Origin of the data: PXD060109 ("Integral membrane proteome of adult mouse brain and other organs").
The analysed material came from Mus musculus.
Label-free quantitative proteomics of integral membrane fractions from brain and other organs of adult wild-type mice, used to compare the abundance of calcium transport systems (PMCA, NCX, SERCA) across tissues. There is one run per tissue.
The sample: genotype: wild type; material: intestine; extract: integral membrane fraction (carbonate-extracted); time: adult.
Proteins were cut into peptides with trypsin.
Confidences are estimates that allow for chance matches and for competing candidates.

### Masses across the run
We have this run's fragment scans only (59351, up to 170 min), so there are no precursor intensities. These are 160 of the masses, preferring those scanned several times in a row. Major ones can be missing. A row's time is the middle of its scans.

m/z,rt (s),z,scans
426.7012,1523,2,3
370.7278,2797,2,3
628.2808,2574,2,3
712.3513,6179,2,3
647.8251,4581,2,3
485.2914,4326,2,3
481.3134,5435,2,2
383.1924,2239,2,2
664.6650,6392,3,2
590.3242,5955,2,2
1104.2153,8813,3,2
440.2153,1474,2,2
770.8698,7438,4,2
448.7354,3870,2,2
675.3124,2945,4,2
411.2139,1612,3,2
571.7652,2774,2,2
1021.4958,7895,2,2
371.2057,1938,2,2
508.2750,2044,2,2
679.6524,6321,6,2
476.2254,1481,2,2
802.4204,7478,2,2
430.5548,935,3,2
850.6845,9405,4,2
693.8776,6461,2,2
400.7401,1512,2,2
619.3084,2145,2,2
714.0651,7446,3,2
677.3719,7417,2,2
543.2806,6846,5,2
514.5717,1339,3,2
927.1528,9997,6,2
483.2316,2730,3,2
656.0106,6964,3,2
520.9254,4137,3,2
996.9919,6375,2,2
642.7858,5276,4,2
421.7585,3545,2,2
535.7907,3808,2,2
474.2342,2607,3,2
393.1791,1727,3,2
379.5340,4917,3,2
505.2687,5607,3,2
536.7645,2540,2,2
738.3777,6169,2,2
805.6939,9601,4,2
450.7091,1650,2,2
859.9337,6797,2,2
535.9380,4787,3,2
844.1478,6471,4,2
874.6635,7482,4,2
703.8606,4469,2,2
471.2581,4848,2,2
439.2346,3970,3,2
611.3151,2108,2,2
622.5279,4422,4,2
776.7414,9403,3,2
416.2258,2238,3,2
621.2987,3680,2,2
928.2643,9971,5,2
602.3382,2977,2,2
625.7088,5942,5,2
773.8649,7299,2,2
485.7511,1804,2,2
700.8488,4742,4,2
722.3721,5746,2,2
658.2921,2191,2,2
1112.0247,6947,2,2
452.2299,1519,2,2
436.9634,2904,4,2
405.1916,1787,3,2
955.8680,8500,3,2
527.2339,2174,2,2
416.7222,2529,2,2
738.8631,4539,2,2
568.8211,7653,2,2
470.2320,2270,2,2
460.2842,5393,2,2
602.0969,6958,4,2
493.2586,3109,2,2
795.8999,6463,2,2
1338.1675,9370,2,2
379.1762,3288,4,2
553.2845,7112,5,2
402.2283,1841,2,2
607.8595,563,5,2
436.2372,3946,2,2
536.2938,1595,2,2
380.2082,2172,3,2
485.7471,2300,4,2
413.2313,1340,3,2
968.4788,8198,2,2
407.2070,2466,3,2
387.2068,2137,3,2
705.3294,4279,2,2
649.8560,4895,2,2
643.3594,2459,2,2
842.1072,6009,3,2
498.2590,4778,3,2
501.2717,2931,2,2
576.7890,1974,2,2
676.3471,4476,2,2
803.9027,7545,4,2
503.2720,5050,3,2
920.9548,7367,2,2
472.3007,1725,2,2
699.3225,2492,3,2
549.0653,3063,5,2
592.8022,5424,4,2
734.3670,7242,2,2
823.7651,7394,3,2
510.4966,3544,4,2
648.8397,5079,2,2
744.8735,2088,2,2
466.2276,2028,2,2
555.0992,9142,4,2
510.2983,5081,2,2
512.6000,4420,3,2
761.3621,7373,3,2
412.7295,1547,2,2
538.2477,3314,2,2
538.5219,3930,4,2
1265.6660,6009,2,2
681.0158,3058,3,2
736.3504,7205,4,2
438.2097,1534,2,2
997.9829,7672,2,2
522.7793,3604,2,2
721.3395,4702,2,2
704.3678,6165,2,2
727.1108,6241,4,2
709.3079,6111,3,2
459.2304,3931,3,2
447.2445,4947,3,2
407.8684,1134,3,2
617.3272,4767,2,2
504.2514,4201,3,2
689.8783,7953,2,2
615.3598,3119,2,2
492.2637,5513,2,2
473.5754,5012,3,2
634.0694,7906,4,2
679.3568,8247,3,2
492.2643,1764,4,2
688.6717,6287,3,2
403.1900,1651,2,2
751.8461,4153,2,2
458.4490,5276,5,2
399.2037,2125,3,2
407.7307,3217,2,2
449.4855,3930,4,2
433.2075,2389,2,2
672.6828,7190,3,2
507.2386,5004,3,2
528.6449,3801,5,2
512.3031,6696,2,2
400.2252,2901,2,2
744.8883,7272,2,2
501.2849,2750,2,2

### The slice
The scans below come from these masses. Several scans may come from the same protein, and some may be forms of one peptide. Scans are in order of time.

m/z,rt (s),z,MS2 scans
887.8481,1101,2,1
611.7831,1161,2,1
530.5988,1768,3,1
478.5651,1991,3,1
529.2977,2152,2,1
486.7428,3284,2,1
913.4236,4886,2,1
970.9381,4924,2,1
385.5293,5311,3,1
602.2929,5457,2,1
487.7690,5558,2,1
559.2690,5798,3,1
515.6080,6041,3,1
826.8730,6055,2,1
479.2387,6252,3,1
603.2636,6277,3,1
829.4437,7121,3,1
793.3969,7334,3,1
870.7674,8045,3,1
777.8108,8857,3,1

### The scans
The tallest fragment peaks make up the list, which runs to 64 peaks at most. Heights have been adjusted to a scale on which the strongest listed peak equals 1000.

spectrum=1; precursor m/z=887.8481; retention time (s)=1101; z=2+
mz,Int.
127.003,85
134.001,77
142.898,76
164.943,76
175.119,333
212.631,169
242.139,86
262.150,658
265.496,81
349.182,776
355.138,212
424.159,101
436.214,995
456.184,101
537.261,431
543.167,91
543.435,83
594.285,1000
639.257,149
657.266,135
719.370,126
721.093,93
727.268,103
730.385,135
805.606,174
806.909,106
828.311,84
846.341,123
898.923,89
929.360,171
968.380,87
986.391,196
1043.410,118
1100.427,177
Sequences that fit:
1) SGGGGGSSGAGGGPSC(+47.98)GTSSSR [40%]
Annotated peaks:
- 175.12: y1+
- 262.15: y2+
- 349.18: y3+
- 355.14: b6-H2O+
- 436.21: y4+
- 537.26: y5+
- 594.29: y6+
- 657.27: b10-H2O+
- 727.27: y7-H2O+
- 828.31: b13-H2O+
- 846.34: b13+
- 929.36: y9+
- 968.38: y10-H2O+
- 986.39: y10+
- 1043.41: y11+
- 1100.43: y12+

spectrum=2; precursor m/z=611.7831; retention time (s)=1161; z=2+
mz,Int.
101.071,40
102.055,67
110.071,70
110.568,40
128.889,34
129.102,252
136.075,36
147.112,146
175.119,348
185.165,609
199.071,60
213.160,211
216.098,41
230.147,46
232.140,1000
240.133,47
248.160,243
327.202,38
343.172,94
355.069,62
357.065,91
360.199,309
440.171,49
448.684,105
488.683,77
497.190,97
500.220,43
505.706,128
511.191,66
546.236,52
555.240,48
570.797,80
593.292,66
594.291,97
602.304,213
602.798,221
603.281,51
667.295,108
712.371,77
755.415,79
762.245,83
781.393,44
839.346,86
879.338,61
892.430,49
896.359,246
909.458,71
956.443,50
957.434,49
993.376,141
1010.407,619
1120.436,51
Sequences that fit:
1) LVNGGDRC(+47.98)QGR [90%]
Annotated peaks:
- 101.07: Imm-Q
- 175.12: y1+
- 185.17: a2+
- 213.16: b2+
- 232.14: y2+
- 327.20: b3+
- 343.17: y3-NH3+
- 360.20: y3+
- 440.17: y8-NH3++
- 448.68: y8++
- 497.19: y9-NH3++
- 505.71: y9++
- 511.19: y4+
- 546.24: y10-H2O++
- 555.24: y10++
- 667.30: y5+
- 712.37: b7+
- 839.35: y7+
- 879.34: y8-NH3+
- 896.36: y8+
- 993.38: y9-NH3+
- 1010.41: y9+

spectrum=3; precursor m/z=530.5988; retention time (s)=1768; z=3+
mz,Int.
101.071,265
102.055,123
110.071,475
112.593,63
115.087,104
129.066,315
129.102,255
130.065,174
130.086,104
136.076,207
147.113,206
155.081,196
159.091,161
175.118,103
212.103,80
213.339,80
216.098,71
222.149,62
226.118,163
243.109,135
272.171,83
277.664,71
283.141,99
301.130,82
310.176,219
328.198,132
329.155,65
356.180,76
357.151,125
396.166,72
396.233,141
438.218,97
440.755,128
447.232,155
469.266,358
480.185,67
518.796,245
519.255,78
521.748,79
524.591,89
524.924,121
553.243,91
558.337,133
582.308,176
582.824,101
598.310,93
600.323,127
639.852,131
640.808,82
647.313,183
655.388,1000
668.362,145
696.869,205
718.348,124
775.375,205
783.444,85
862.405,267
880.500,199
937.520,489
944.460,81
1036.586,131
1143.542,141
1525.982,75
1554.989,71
Sequences that fit:
1) RKWEQSGAAEHYK [99%]
Annotated peaks:
- 101.07: Imm-Q
- 102.06: Imm-E
- 110.07: Imm-H
- 129.10: y1-H2O+
- 130.09: y1-NH3+
- 136.08: Imm-Y
- 147.11: y1+
- 159.09: Imm-W
- 216.10: int(SGA)
- 310.18: y2+
- 356.18: b5-NH3++
- 447.23: y3+
- 524.59: precursor-H2O+++
- 524.92: precursor-NH3+++
- 582.31: b4-H2O+
- 600.32: b4+
- 640.81: b11++
- 647.31: y5+
- 718.35: y6+
- 775.38: y7+
- 862.41: y8+
- 1143.54: b10+

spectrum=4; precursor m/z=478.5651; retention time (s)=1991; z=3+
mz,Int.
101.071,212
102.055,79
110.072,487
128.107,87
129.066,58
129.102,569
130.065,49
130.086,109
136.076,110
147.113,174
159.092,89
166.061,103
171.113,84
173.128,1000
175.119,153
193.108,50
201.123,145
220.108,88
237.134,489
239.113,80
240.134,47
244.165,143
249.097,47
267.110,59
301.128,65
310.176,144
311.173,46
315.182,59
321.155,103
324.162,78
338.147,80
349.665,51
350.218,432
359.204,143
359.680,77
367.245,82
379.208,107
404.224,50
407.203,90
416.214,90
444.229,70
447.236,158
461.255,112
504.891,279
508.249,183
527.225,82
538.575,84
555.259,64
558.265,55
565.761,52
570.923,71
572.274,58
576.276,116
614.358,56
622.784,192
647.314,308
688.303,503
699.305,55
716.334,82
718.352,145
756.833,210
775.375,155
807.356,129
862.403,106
Compared with scan 3, the neutral mass is about 156.10 Da lighter. Recurring here: scan 3's y1+, y2+, y3+, y5+, y6+, y7+ and y8+. Moved by the same mass: scan 3's b4+ to 444.23 (b3+ here).
Sequences that fit:
1) KWEQSGAAEHYK [99%]
Annotated peaks:
- 101.07: Imm-Q
- 102.06: Imm-E
- 110.07: Imm-H
- 129.10: y1-H2O+
- 130.09: y1-NH3+
- 136.08: Imm-Y
- 147.11: y1+
- 159.09: Imm-W
- 310.18: y2+
- 315.18: b2+
- 321.16: b5-H2O++
- 324.16: y5++
- 338.15: int(AEH)
- 349.67: b6-H2O++
- 359.68: y6++
- 444.23: b3+
- 447.24: y3+
- 555.26: b4-NH3+
- 558.27: y4-H2O+
- 576.28: y4+
- 647.31: y5+
- 699.31: b6-NH3+
- 716.33: b6+
- 718.35: y6+
- 775.38: y7+
- 862.40: y8+

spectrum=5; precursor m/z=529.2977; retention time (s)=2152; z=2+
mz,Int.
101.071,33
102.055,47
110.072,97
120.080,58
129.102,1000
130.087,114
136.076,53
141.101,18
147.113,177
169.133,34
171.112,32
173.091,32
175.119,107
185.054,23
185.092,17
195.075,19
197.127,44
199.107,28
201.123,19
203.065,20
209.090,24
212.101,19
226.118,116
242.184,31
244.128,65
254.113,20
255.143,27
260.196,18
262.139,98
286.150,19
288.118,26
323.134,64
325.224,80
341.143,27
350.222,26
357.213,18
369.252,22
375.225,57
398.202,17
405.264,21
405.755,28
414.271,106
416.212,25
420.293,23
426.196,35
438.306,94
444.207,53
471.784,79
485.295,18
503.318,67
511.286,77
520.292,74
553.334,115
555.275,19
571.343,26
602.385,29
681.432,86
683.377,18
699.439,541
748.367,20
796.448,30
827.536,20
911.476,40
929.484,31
Sequences that fit:
1) DDKPVKIDK [99%]
Annotated peaks:
- 129.10: y1-H2O+
- 130.09: y1-NH3+
- 147.11: y1+
- 203.07: a2+
- 244.13: y2-H2O+
- 262.14: y2+
- 325.22: int(KPV)
- 341.14: b3-H2O+
- 350.22: y6++
- 357.21: y3-H2O+
- 375.23: y3+
- 405.26: y7-H2O++
- 405.76: y7-NH3++
- 414.27: y7++
- 438.31: int(PVKI)
- 471.78: y8++
- 503.32: y4+
- 520.29: precursor-H2O++
- 553.33: int(PVKID)
- 555.28: b5+
- 602.39: y5+
- 681.43: y6-H2O+
- 683.38: b6+
- 699.44: y6+
- 796.45: b7+
- 827.54: y7+
- 911.48: b8+

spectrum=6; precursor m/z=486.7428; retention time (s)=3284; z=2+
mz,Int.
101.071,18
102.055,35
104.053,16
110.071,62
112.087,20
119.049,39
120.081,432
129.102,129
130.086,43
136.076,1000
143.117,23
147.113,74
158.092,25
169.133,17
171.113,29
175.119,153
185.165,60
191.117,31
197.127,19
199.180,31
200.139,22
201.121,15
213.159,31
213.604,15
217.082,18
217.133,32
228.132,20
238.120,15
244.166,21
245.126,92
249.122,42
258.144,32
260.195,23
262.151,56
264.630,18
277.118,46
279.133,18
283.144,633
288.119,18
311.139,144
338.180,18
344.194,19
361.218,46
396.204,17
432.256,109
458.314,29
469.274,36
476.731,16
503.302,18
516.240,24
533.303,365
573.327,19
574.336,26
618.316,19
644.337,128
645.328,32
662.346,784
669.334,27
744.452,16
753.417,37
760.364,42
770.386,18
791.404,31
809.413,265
Sequences that fit:
1) YFETAVSR [99%]
Annotated peaks:
- 102.06: Imm-E
- 112.09: Imm-R-NH3
- 120.08: Imm-F
- 136.08: Imm-Y
- 143.12: int(AV-CO)
- 158.09: y1-NH3+
- 171.11: int(AV)
- 175.12: y1+
- 245.13: y2-NH3+
- 249.12: int(FE-CO)
- 258.14: int(AVS)
- 262.15: y2+
- 277.12: int(FE)
- 283.14: a2+
- 311.14: b2+
- 344.19: y3-NH3+
- 361.22: y3+
- 396.20: y7-H2O++
- 432.26: y4+
- 533.30: y5+
- 644.34: y6-H2O+
- 662.35: y6+
- 791.40: y7-H2O+
- 809.41: y7+

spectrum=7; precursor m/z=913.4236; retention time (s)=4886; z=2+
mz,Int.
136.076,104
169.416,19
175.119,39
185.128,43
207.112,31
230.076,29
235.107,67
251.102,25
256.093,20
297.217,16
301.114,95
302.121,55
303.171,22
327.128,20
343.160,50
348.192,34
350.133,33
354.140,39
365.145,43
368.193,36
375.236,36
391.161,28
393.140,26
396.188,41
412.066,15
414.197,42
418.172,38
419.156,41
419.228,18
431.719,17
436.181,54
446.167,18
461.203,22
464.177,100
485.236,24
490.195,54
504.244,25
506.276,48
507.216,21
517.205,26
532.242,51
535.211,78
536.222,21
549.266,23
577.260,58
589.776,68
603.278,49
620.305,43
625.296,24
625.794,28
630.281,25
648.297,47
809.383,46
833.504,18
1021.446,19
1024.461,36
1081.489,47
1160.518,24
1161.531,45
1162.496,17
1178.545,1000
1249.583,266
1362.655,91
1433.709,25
Sequences that fit:
1) GGDYALAPGSQSSEMSLR [99%]
Annotated peaks:
- 136.08: Imm-Y
- 175.12: y1+
- 185.13: int(AL)
- 207.11: int(YA-CO)
- 230.08: b3+
- 235.11: int(YA)
- 348.19: int(YAL)
- 350.13: int(DYA)
- 365.15: a4+
- 375.24: y3+
- 393.14: b4+
- 419.23: int(YALA)
- 436.18: a5+
- 446.17: b5-H2O+
- 461.20: int(EMSL)
- 464.18: b5+
- 506.28: y4+
- 532.24: y10-H2O++
- 549.27: a6+
- 577.26: b6+
- 589.78: y11++
- 620.31: a7+
- 625.30: y12++
- 625.79: y12++ 13C
- 630.28: b7-H2O+
- 648.30: b7+
- 809.38: y7+
- 1024.46: y9+
- 1081.49: y10+
- 1161.53: y11-NH3+
- 1178.55: y11+
- 1249.58: y12+
- 1362.66: y13+
- 1433.71: y14+

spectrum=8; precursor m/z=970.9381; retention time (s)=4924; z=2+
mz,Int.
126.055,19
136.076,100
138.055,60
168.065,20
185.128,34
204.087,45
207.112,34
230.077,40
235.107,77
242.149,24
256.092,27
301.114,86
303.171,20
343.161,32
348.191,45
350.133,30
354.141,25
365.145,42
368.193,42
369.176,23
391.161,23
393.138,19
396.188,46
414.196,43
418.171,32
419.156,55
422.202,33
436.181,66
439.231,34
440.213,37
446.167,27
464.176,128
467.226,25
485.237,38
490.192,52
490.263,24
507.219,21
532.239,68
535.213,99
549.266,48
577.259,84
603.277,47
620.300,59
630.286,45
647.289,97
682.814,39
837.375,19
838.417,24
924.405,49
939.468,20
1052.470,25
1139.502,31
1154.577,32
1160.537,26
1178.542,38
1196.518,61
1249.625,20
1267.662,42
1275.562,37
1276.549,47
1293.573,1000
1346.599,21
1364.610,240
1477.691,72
Compared with scan 7, this peptide measures about 115.03 Da heavier. Recurring here: that scan's b3+, b4+, b5+ and b6+. Moved by the same mass: scan 7's y3+ to 490.26 (y4+ here), y7+ to 924.41 (y8+ here), y9+ to 1139.50 (y10+ here), y10+ to 1196.52 (y11+ here), y11+ to 1293.57 (y12+ here).
Sequences that fit:
1) GGDYALAPGSQSSEMSLRD [99%]
Annotated peaks:
- 136.08: Imm-Y
- 185.13: int(AL)
- 207.11: int(YA-CO)
- 230.08: b3+
- 235.11: int(YA)
- 348.19: int(YAL)
- 350.13: int(DYA)
- 365.15: a4+
- 393.14: b4+
- 436.18: a5+
- 446.17: b5-H2O+
- 464.18: b5+
- 490.26: y4+
- 549.27: a6+
- 577.26: b6+
- 630.29: b7-H2O+
- 647.29: y12++
- 682.81: y13++
- 837.38: y7+
- 924.41: y8+
- 1052.47: y9+
- 1139.50: y10+
- 1196.52: y11+
- 1275.56: y12-H2O+
- 1276.55: y12-NH3+
- 1293.57: y12+
- 1346.60: y13-H2O+
- 1364.61: y13+
- 1477.69: y14+

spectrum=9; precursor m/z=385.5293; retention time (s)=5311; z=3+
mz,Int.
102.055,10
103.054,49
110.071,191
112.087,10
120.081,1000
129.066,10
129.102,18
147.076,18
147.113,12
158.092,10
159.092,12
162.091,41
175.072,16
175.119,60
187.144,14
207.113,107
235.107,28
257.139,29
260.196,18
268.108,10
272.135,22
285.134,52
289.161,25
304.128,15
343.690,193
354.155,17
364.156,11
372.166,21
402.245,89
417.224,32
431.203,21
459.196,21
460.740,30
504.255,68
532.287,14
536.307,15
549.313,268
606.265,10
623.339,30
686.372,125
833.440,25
Sequences that fit:
1) FSSFHFLNR [99%]
Annotated peaks:
- 110.07: Imm-H
- 112.09: Imm-R-NH3
- 120.08: Imm-F
- 147.08: int(SS-CO)
- 158.09: y1-NH3+
- 175.07: int(SS)
- 175.12: y1+
- 207.11: a2+
- 235.11: b2+
- 257.14: int(FH-CO)
- 272.14: y2-NH3+
- 285.13: int(FH)
- 289.16: y2+
- 304.13: b3-H2O+
- 343.69: y5++
- 354.16: int(SFH-H2O)
- 372.17: int(SFH)
- 402.25: y3+
- 417.22: y6++
- 459.20: int(SSFH)
- 460.74: y7++
- 504.26: y8++
- 532.29: y4-NH3+
- 549.31: y4+
- 606.27: b5+
- 686.37: y5+
- 833.44: y6+

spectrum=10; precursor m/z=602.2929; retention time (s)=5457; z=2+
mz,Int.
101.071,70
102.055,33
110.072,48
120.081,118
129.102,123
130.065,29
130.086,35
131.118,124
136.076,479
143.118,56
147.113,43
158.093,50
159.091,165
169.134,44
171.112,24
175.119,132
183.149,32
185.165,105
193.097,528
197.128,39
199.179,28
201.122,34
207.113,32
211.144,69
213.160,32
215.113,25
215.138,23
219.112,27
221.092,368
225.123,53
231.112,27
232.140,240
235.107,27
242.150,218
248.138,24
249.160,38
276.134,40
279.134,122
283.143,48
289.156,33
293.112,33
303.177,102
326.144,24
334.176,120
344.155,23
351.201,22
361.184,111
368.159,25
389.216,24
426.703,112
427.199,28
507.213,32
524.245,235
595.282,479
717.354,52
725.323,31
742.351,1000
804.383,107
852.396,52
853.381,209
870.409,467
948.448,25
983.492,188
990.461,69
Sequences that fit:
1) GYLQFAYEGR [99%]
Annotated peaks:
- 101.07: Imm-Q
- 102.06: Imm-E
- 120.08: Imm-F
- 136.08: Imm-Y
- 158.09: y1-NH3+
- 175.12: y1+
- 193.10: a2+
- 207.11: int(AY-CO)
- 215.11: y2-NH3+
- 219.11: int(FA)
- 221.09: b2+
- 232.14: y2+
- 235.11: int(AY)
- 242.15: int(LQ)
- 248.14: int(QF-CO)
- 276.13: int(QF)
- 293.11: int(YE)
- 334.18: b3+
- 344.16: y3-NH3+
- 361.18: y3+
- 389.22: int(LQF)
- 426.70: y7-H2O++
- 427.20: y7-NH3++
- 524.25: y4+
- 595.28: y5+
- 725.32: y6-NH3+
- 742.35: y6+
- 852.40: y7-H2O+
- 853.38: y7-NH3+
- 870.41: y7+
- 983.49: y8+

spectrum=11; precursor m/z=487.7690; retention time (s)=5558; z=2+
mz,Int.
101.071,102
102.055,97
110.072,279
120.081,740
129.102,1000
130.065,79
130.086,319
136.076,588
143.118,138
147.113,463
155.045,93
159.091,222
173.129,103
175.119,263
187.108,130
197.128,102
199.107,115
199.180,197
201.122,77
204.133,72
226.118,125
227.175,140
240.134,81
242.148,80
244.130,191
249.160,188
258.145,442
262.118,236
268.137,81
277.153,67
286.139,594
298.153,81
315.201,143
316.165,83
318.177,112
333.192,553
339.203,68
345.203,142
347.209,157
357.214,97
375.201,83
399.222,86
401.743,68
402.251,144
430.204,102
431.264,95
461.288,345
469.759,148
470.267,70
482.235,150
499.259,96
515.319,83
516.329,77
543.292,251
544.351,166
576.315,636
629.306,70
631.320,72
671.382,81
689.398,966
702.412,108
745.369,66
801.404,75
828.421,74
Sequences that fit:
1) (+27.99)-SGLLDKWK [80%]
2) S(+27.99)GLLDKWK [5%]
These differ only in where the modification sits.
Annotated peaks (top candidate):
- 129.10: y1-H2O+
- 130.09: y1-NH3+
- 147.11: y1+
- 155.05: b2-H2O+
- 159.09: Imm-W
- 258.15: a3+
- 286.14: b3+
- 316.17: y2-NH3+
- 333.19: y2+
- 345.20: y5++
- 357.21: int(LDK)
- 399.22: b4+
- 401.74: y6++
- 461.29: y3+
- 543.29: int(LDKW)
- 576.32: y4+
- 671.38: y5-H2O+
- 689.40: y5+
- 828.42: b7+

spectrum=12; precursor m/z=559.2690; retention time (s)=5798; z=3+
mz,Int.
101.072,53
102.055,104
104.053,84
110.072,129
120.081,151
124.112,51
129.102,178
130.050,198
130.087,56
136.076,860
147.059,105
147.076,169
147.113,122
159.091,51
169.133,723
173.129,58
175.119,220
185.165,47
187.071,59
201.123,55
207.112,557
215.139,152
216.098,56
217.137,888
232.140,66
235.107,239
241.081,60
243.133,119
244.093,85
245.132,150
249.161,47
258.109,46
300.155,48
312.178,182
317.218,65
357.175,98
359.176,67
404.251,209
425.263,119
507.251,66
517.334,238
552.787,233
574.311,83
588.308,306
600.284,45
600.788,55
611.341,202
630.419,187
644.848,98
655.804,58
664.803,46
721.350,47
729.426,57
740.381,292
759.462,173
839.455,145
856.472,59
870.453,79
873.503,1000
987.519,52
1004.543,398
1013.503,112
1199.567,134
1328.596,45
Sequences that fit:
1) AYLEGEC(+71.04)VEWLHR [90%]
Annotated peaks:
- 102.06: Imm-E
- 110.07: Imm-H
- 136.08: Imm-Y
- 159.09: Imm-W
- 175.12: y1+
- 207.11: a2+
- 235.11: b2+
- 300.16: int(LEG)
- 312.18: y2+
- 425.26: y3+
- 507.25: y7++
- 600.28: y9++
- 600.79: y9++ 13C
- 611.34: y4+
- 655.80: y10-H2O++
- 664.80: y10++
- 721.35: y11++
- 740.38: y5+
- 839.46: y6+
- 1013.50: y7+
- 1199.57: y9+
- 1328.60: y10+

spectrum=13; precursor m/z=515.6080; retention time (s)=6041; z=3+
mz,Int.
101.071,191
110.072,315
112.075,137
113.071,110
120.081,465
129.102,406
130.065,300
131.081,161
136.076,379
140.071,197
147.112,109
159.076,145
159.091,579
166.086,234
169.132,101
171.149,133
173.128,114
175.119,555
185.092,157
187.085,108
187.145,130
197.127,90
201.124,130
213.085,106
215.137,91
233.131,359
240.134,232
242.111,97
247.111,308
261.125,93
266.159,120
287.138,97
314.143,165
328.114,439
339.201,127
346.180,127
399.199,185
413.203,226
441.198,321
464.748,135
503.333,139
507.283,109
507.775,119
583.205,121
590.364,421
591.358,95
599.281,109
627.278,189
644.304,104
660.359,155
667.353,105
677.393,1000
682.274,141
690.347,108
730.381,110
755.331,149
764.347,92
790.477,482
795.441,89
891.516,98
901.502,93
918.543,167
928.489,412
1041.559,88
Sequences that fit:
1) PDDIWQLSSSLKR [99%]
Annotated peaks:
- 101.07: Imm-Q
- 159.09: Imm-W
- 175.12: y1+
- 185.09: a2+
- 213.09: b2+
- 328.11: b3+
- 339.20: y6++
- 413.20: a4+
- 441.20: b4+
- 503.33: y4+
- 590.36: y5+
- 599.28: a5+
- 627.28: b5+
- 660.36: y6-NH3+
- 677.39: y6+
- 755.33: b6+
- 790.48: y7+
- 901.50: y8-NH3+
- 918.54: y8+

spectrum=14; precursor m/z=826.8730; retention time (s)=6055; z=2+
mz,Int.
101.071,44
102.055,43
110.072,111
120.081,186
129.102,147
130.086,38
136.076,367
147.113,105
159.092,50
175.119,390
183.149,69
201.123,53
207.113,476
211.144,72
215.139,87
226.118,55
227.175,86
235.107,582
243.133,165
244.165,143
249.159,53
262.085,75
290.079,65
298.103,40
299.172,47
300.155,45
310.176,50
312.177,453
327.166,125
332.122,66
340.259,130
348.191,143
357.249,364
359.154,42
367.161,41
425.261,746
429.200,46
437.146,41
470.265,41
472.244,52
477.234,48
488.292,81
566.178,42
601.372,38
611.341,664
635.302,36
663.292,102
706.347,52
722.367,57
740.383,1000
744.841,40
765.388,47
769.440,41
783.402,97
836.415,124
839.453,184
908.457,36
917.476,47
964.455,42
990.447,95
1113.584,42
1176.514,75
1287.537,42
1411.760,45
Compared with scan 12, this peptide measures about 23.05 Da lighter. Recurring here: that scan's b2+, y1+, y2+, y3+, y4+, y5+ and y6+. Moved by the same mass: scan 12's y7+ to 990.45, y9+ to 1176.51.
Sequences that fit:
1) AYLEGEC(+47.98)VEWLHR [90%]
Annotated peaks:
- 102.06: Imm-E
- 110.07: Imm-H
- 136.08: Imm-Y
- 159.09: Imm-W
- 175.12: y1+
- 207.11: a2+
- 215.14: int(LE-CO)
- 235.11: b2+
- 243.13: int(LE)
- 300.16: int(LEG)
- 312.18: y2+
- 348.19: b3+
- 425.26: y3+
- 429.20: int(LEGE)
- 477.23: b4+
- 611.34: y4+
- 635.30: a6+
- 663.29: b6+
- 722.37: y5-H2O+
- 740.38: y5+
- 839.45: y6+
- 990.45: y7+
- 1176.51: y9+
- 1287.54: y10-H2O+

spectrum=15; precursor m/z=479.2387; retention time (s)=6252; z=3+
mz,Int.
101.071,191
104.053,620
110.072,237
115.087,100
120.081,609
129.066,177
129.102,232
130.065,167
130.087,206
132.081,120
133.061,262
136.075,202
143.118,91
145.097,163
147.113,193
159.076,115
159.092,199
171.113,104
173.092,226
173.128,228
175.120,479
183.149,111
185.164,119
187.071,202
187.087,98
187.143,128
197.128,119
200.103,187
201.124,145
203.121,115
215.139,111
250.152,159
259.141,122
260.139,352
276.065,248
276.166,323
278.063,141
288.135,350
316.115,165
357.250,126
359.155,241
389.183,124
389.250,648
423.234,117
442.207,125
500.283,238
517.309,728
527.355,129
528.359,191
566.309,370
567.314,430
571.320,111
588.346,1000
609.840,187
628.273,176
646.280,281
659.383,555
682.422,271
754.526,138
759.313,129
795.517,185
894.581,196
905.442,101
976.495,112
Sequences that fit:
1) TWTAADMAAQITR [99%]
Annotated peaks:
- 101.07: Imm-Q
- 104.05: Imm-M
- 145.10: int(TA-CO)
- 159.08: int(AD-CO)
- 159.09: Imm-W
- 173.09: int(TA)
- 175.12: y1+
- 187.07: int(AD)
- 187.14: int(IT-CO)
- 197.13: int(IT-H2O)
- 200.10: int(AQ)
- 215.14: int(IT)
- 250.15: y4-H2O++
- 259.14: y2-NH3+
- 260.14: a2+
- 276.17: y2+
- 288.14: b2+
- 359.16: int(TAAD)
- 389.18: b3+
- 389.25: y3+
- 442.21: b4-H2O+
- 500.28: y4-NH3+
- 517.31: y4+
- 571.32: y5-NH3+
- 588.35: y5+
- 628.27: b6-H2O+
- 646.28: b6+
- 659.38: y6+
- 759.31: b7-H2O+
- 905.44: y8+
- 976.50: y9+

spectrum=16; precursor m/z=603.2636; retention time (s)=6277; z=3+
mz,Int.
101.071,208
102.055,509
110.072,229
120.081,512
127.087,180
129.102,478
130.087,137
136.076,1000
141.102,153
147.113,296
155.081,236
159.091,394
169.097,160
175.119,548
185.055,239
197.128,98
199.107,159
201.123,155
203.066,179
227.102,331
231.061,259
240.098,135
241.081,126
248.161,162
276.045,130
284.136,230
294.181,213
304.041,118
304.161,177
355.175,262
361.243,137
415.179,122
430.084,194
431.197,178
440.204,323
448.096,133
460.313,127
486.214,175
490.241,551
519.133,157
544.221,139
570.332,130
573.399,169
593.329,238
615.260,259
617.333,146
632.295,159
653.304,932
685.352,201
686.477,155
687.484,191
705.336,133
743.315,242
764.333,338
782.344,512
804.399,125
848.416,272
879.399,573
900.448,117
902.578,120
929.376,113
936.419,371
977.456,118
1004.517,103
Sequences that fit:
1) APWMEQEGPEYWER [99%]
Annotated peaks:
- 101.07: Imm-Q
- 102.06: Imm-E
- 127.09: int(GP-CO)
- 136.08: Imm-Y
- 141.10: a2+
- 155.08: int(GP)
- 159.09: Imm-W
- 169.10: b2+
- 175.12: y1+
- 199.11: int(PE-CO)
- 227.10: int(PE)
- 304.16: y2+
- 355.18: b3+
- 415.18: int(PWM)
- 431.20: y6-H2O++
- 440.20: y6++
- 486.21: b4+
- 490.24: y3+
- 544.22: int(PWME)
- 615.26: b5+
- 653.30: y4+
- 743.32: b6+
- 764.33: y5-H2O+
- 782.34: y5+
- 879.40: y6+
- 929.38: b8+
- 936.42: y7+

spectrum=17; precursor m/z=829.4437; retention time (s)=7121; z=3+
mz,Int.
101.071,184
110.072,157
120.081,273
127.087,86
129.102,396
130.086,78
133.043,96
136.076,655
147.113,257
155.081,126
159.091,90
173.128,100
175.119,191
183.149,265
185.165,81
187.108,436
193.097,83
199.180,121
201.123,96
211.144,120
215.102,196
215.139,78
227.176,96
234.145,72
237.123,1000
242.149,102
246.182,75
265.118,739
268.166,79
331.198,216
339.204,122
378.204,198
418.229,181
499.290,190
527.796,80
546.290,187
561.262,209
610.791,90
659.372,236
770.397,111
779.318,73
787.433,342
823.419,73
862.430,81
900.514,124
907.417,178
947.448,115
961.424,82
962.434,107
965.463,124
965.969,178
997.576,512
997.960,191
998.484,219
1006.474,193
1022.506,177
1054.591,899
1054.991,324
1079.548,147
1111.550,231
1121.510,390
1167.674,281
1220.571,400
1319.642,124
Sequences that fit:
1) DVGSYQEKVDVVLGPIQLQSPSK [99%]
Annotated peaks:
- 101.07: Imm-Q
- 127.09: int(GP-CO)
- 129.10: y1-H2O+
- 130.09: y1-NH3+
- 136.08: Imm-Y
- 147.11: y1+
- 155.08: int(GP)
- 183.15: int(PI-CO)
- 187.11: a2+
- 211.14: int(PI)
- 215.10: b2+
- 234.15: y2+
- 242.15: int(IQ)
- 268.17: int(LGP)
- 331.20: y3+
- 339.20: int(PIQ)
- 418.23: y4+
- 499.29: y9++
- 527.80: y10++
- 546.29: y5+
- 561.26: b10++
- 610.79: b11++
- 659.37: y6+
- 770.40: y7-NH3+
- 779.32: b7+
- 787.43: y7+
- 900.51: y8+
- 907.42: b8+
- 997.58: y9+
- 1006.47: b9+
- 1054.59: y10+
- 1121.51: b10+
- 1167.67: y11+
- 1220.57: b11+
- 1319.64: b12+

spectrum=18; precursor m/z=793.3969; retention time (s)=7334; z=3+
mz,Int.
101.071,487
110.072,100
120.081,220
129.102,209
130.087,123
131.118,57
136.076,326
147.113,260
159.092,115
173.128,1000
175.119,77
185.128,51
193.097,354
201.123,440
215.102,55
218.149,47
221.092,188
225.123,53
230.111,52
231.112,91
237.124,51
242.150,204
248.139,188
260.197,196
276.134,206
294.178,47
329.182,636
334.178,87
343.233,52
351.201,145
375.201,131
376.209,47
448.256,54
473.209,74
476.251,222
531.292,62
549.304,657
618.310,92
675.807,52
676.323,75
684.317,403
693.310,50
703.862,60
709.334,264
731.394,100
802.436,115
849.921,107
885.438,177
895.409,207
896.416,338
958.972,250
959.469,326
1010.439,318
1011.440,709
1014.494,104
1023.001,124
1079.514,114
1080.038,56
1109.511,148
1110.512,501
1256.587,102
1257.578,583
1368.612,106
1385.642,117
Sequences that fit:
1) GYLQFAYEGRDYIALNEDLK [99%]
Annotated peaks:
- 101.07: Imm-Q
- 120.08: Imm-F
- 129.10: y1-H2O+
- 130.09: y1-NH3+
- 136.08: Imm-Y
- 147.11: y1+
- 193.10: a2+
- 221.09: b2+
- 260.20: y2+
- 334.18: b3+
- 618.31: y5+
- 703.86: y12++
- 731.39: y6+
- 802.44: y7+
- 849.92: y14++
- 885.44: y15++
- 958.97: y16++
- 959.47: y16++ 13C
- 1014.49: y17-NH3++
- 1023.00: y17++

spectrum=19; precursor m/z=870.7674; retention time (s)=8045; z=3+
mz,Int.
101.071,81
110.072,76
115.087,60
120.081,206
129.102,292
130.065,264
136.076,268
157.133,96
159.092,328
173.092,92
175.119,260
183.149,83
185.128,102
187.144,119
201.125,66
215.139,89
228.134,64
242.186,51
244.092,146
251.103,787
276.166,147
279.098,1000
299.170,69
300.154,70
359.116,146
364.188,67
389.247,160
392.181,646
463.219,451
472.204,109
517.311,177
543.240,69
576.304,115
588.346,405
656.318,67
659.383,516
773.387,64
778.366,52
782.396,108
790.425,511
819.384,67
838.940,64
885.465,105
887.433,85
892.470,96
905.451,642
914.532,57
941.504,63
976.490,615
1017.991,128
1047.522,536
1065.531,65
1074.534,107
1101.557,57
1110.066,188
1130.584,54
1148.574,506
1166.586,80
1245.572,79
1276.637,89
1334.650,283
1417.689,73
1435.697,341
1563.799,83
Relative to scan 15, this peptide measures about 1174.59 Da heavier. Shared peaks include that scan's y1+, y2+, y3+, y4+, y5+, y6+, y8+ and y9+.
Sequences that fit:
1) DYIALNEDLKTWTAADMAAQITR [75%]
2) DYLALNEDLKTWTAADMAAQITR [25%]
Mass alone cannot separate the I and L versions.
Annotated peaks (top candidate):
- 101.07: Imm-Q
- 136.08: Imm-Y
- 157.13: int(IA-CO)
- 159.09: Imm-W
- 173.09: int(TA)
- 175.12: y1+
- 185.13: int(IA)
- 187.14: int(IT-CO)
- 215.14: int(IT)
- 228.13: int(LN)
- 242.19: int(LK)
- 244.09: int(NE)
- 251.10: a2+
- 276.17: y2+
- 279.10: b2+
- 299.17: int(ALN)
- 364.19: a3+
- 389.25: y3+
- 392.18: b3+
- 463.22: b4+
- 472.20: int(LNED)
- 517.31: y4+
- 576.30: b5+
- 588.35: y5+
- 659.38: y6+
- 773.39: y7-NH3+
- 782.40: b13++
- 790.43: y7+
- 819.38: b7+
- 838.94: y15++
- 887.43: y8-H2O+
- 905.45: y8+
- 976.49: y9+
- 1017.99: y18++
- 1047.52: y10+
- 1065.53: y19-H2O++
- 1074.53: y19++
- 1101.56: y20-NH3++
- 1110.07: y20++
- 1148.57: y11+
- 1166.59: y21++
- 1276.64: b11+
- 1334.65: y12+
- 1417.69: y13-H2O+
- 1435.70: y13+

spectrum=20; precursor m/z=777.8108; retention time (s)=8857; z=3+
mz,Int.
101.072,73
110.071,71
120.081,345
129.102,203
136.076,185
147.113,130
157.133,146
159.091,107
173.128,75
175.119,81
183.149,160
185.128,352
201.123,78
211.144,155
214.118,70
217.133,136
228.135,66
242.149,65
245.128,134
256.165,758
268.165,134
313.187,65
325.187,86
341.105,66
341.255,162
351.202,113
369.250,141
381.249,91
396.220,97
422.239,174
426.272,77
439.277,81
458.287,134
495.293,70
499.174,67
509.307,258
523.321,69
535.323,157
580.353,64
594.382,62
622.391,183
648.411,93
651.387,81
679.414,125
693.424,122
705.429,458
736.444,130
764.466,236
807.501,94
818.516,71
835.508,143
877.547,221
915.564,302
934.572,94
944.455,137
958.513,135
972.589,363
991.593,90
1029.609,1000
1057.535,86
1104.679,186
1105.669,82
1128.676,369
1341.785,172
Sequences that fit:
1) LAALPVAGALIGGVVGGPIGLLAGFK [99%]
Annotated peaks:
- 120.08: Imm-F
- 129.10: y1-H2O+
- 147.11: y1+
- 157.13: a2+
- 183.15: int(LP-CO)
- 185.13: b2+
- 211.14: int(LP)
- 214.12: int(GGV)
- 228.14: int(VAG)
- 242.15: int(GAL)
- 256.17: b3+
- 268.17: y5++
- 313.19: int(AGAL)
- 325.19: int(PVAG)
- 341.26: a4+
- 351.20: y3+
- 369.25: b4+
- 381.25: int(ALPV)
- 396.22: int(PVAGA)
- 422.24: y4+
- 458.29: y9++
- 509.31: int(PVAGAL)
- 535.32: y5+
- 648.41: y6+
- 693.42: b8+
- 705.43: y7+
- 764.47: b9+
- 818.52: y8+
- 877.55: b10+
- 915.56: y9+
- 972.59: y10+
- 1029.61: y11+
- 1104.68: b13+
- 1128.68: y12+
- 1341.79: y15+

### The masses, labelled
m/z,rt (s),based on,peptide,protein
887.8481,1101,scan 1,SGGGGGSSGAGGGPSC(+47.98)GTSSSR (only a guess),"Spcs2, if the peptide is right"
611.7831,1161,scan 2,LVNGGDRC(+47.98)QGR,Dmbt1
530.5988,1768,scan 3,RKWEQSGAAEHYK,H2-D1
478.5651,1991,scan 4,KWEQSGAAEHYK,H2-D1
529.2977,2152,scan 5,DDKPVKIDK,Spcs2
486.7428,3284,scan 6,YFETAVSR,H2-D1 (or a close relative)
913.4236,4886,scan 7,GGDYALAPGSQSSEMSLR,H2-D1 (or a close relative)
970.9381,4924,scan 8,GGDYALAPGSQSSEMSLRD,H2-D1 (or a close relative)
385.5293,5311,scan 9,FSSFHFLNR,Dmbt1
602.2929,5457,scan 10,GYLQFAYEGR,H2-D1 (or a close relative)
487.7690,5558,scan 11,(+27.99)-SGLLDKWK (site uncertain),Spcs2
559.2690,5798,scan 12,AYLEGEC(+71.04)VEWLHR,H2-D1 (or a close relative)
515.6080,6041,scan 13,PDDIWQLSSSLKR,Spcs2
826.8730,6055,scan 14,AYLEGEC(+47.98)VEWLHR,H2-D1 (or a close relative)
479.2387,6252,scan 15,TWTAADMAAQITR,H2-D1 (or a close relative)
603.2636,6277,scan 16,APWMEQEGPEYWER,H2-D1 (or a close relative)
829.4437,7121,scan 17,DVGSYQEKVDVVLGPIQLQSPSK,Dmbt1
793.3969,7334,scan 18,GYLQFAYEGRDYIALNEDLK,H2-D1 (or a close relative)
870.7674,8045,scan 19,DYIALNEDLKTWTAADMAAQITR (I or L uncertain),H2-D1 (or a close relative)
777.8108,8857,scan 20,LAALPVAGALIGGVVGGPIGLLAGFK,Stx17

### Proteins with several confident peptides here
- Scans 2, 9 and 17: 3 peptides of Scavenger receptor cysteine-rich domain-containing protein DMBT1 (Dmbt1, Q60997). These scans cover residues 39-49, 1962-1970 and 2003-2025 of its 2085 residues.
- Scans 3, 4, 6, 7, 8, 10, 12, 14, 15, 16, 18 and 19: 11 peptides of H-2 class I histocompatibility antigen, D-B alpha chain (H2-D1, P01899). These scans cover residues 31-38, 73-86, 136-194 and 341-359 of its 362 residues. 9 of the peptides could also come from a close relative.
- Scans 5, 11 and 13: 3 peptides of Signal peptidase complex subunit 2 (Spcs2, Q9CYN2). These scans cover residues 33-40, 42-50 and 153-165 of its 226 residues. Scan 1 may belong here too.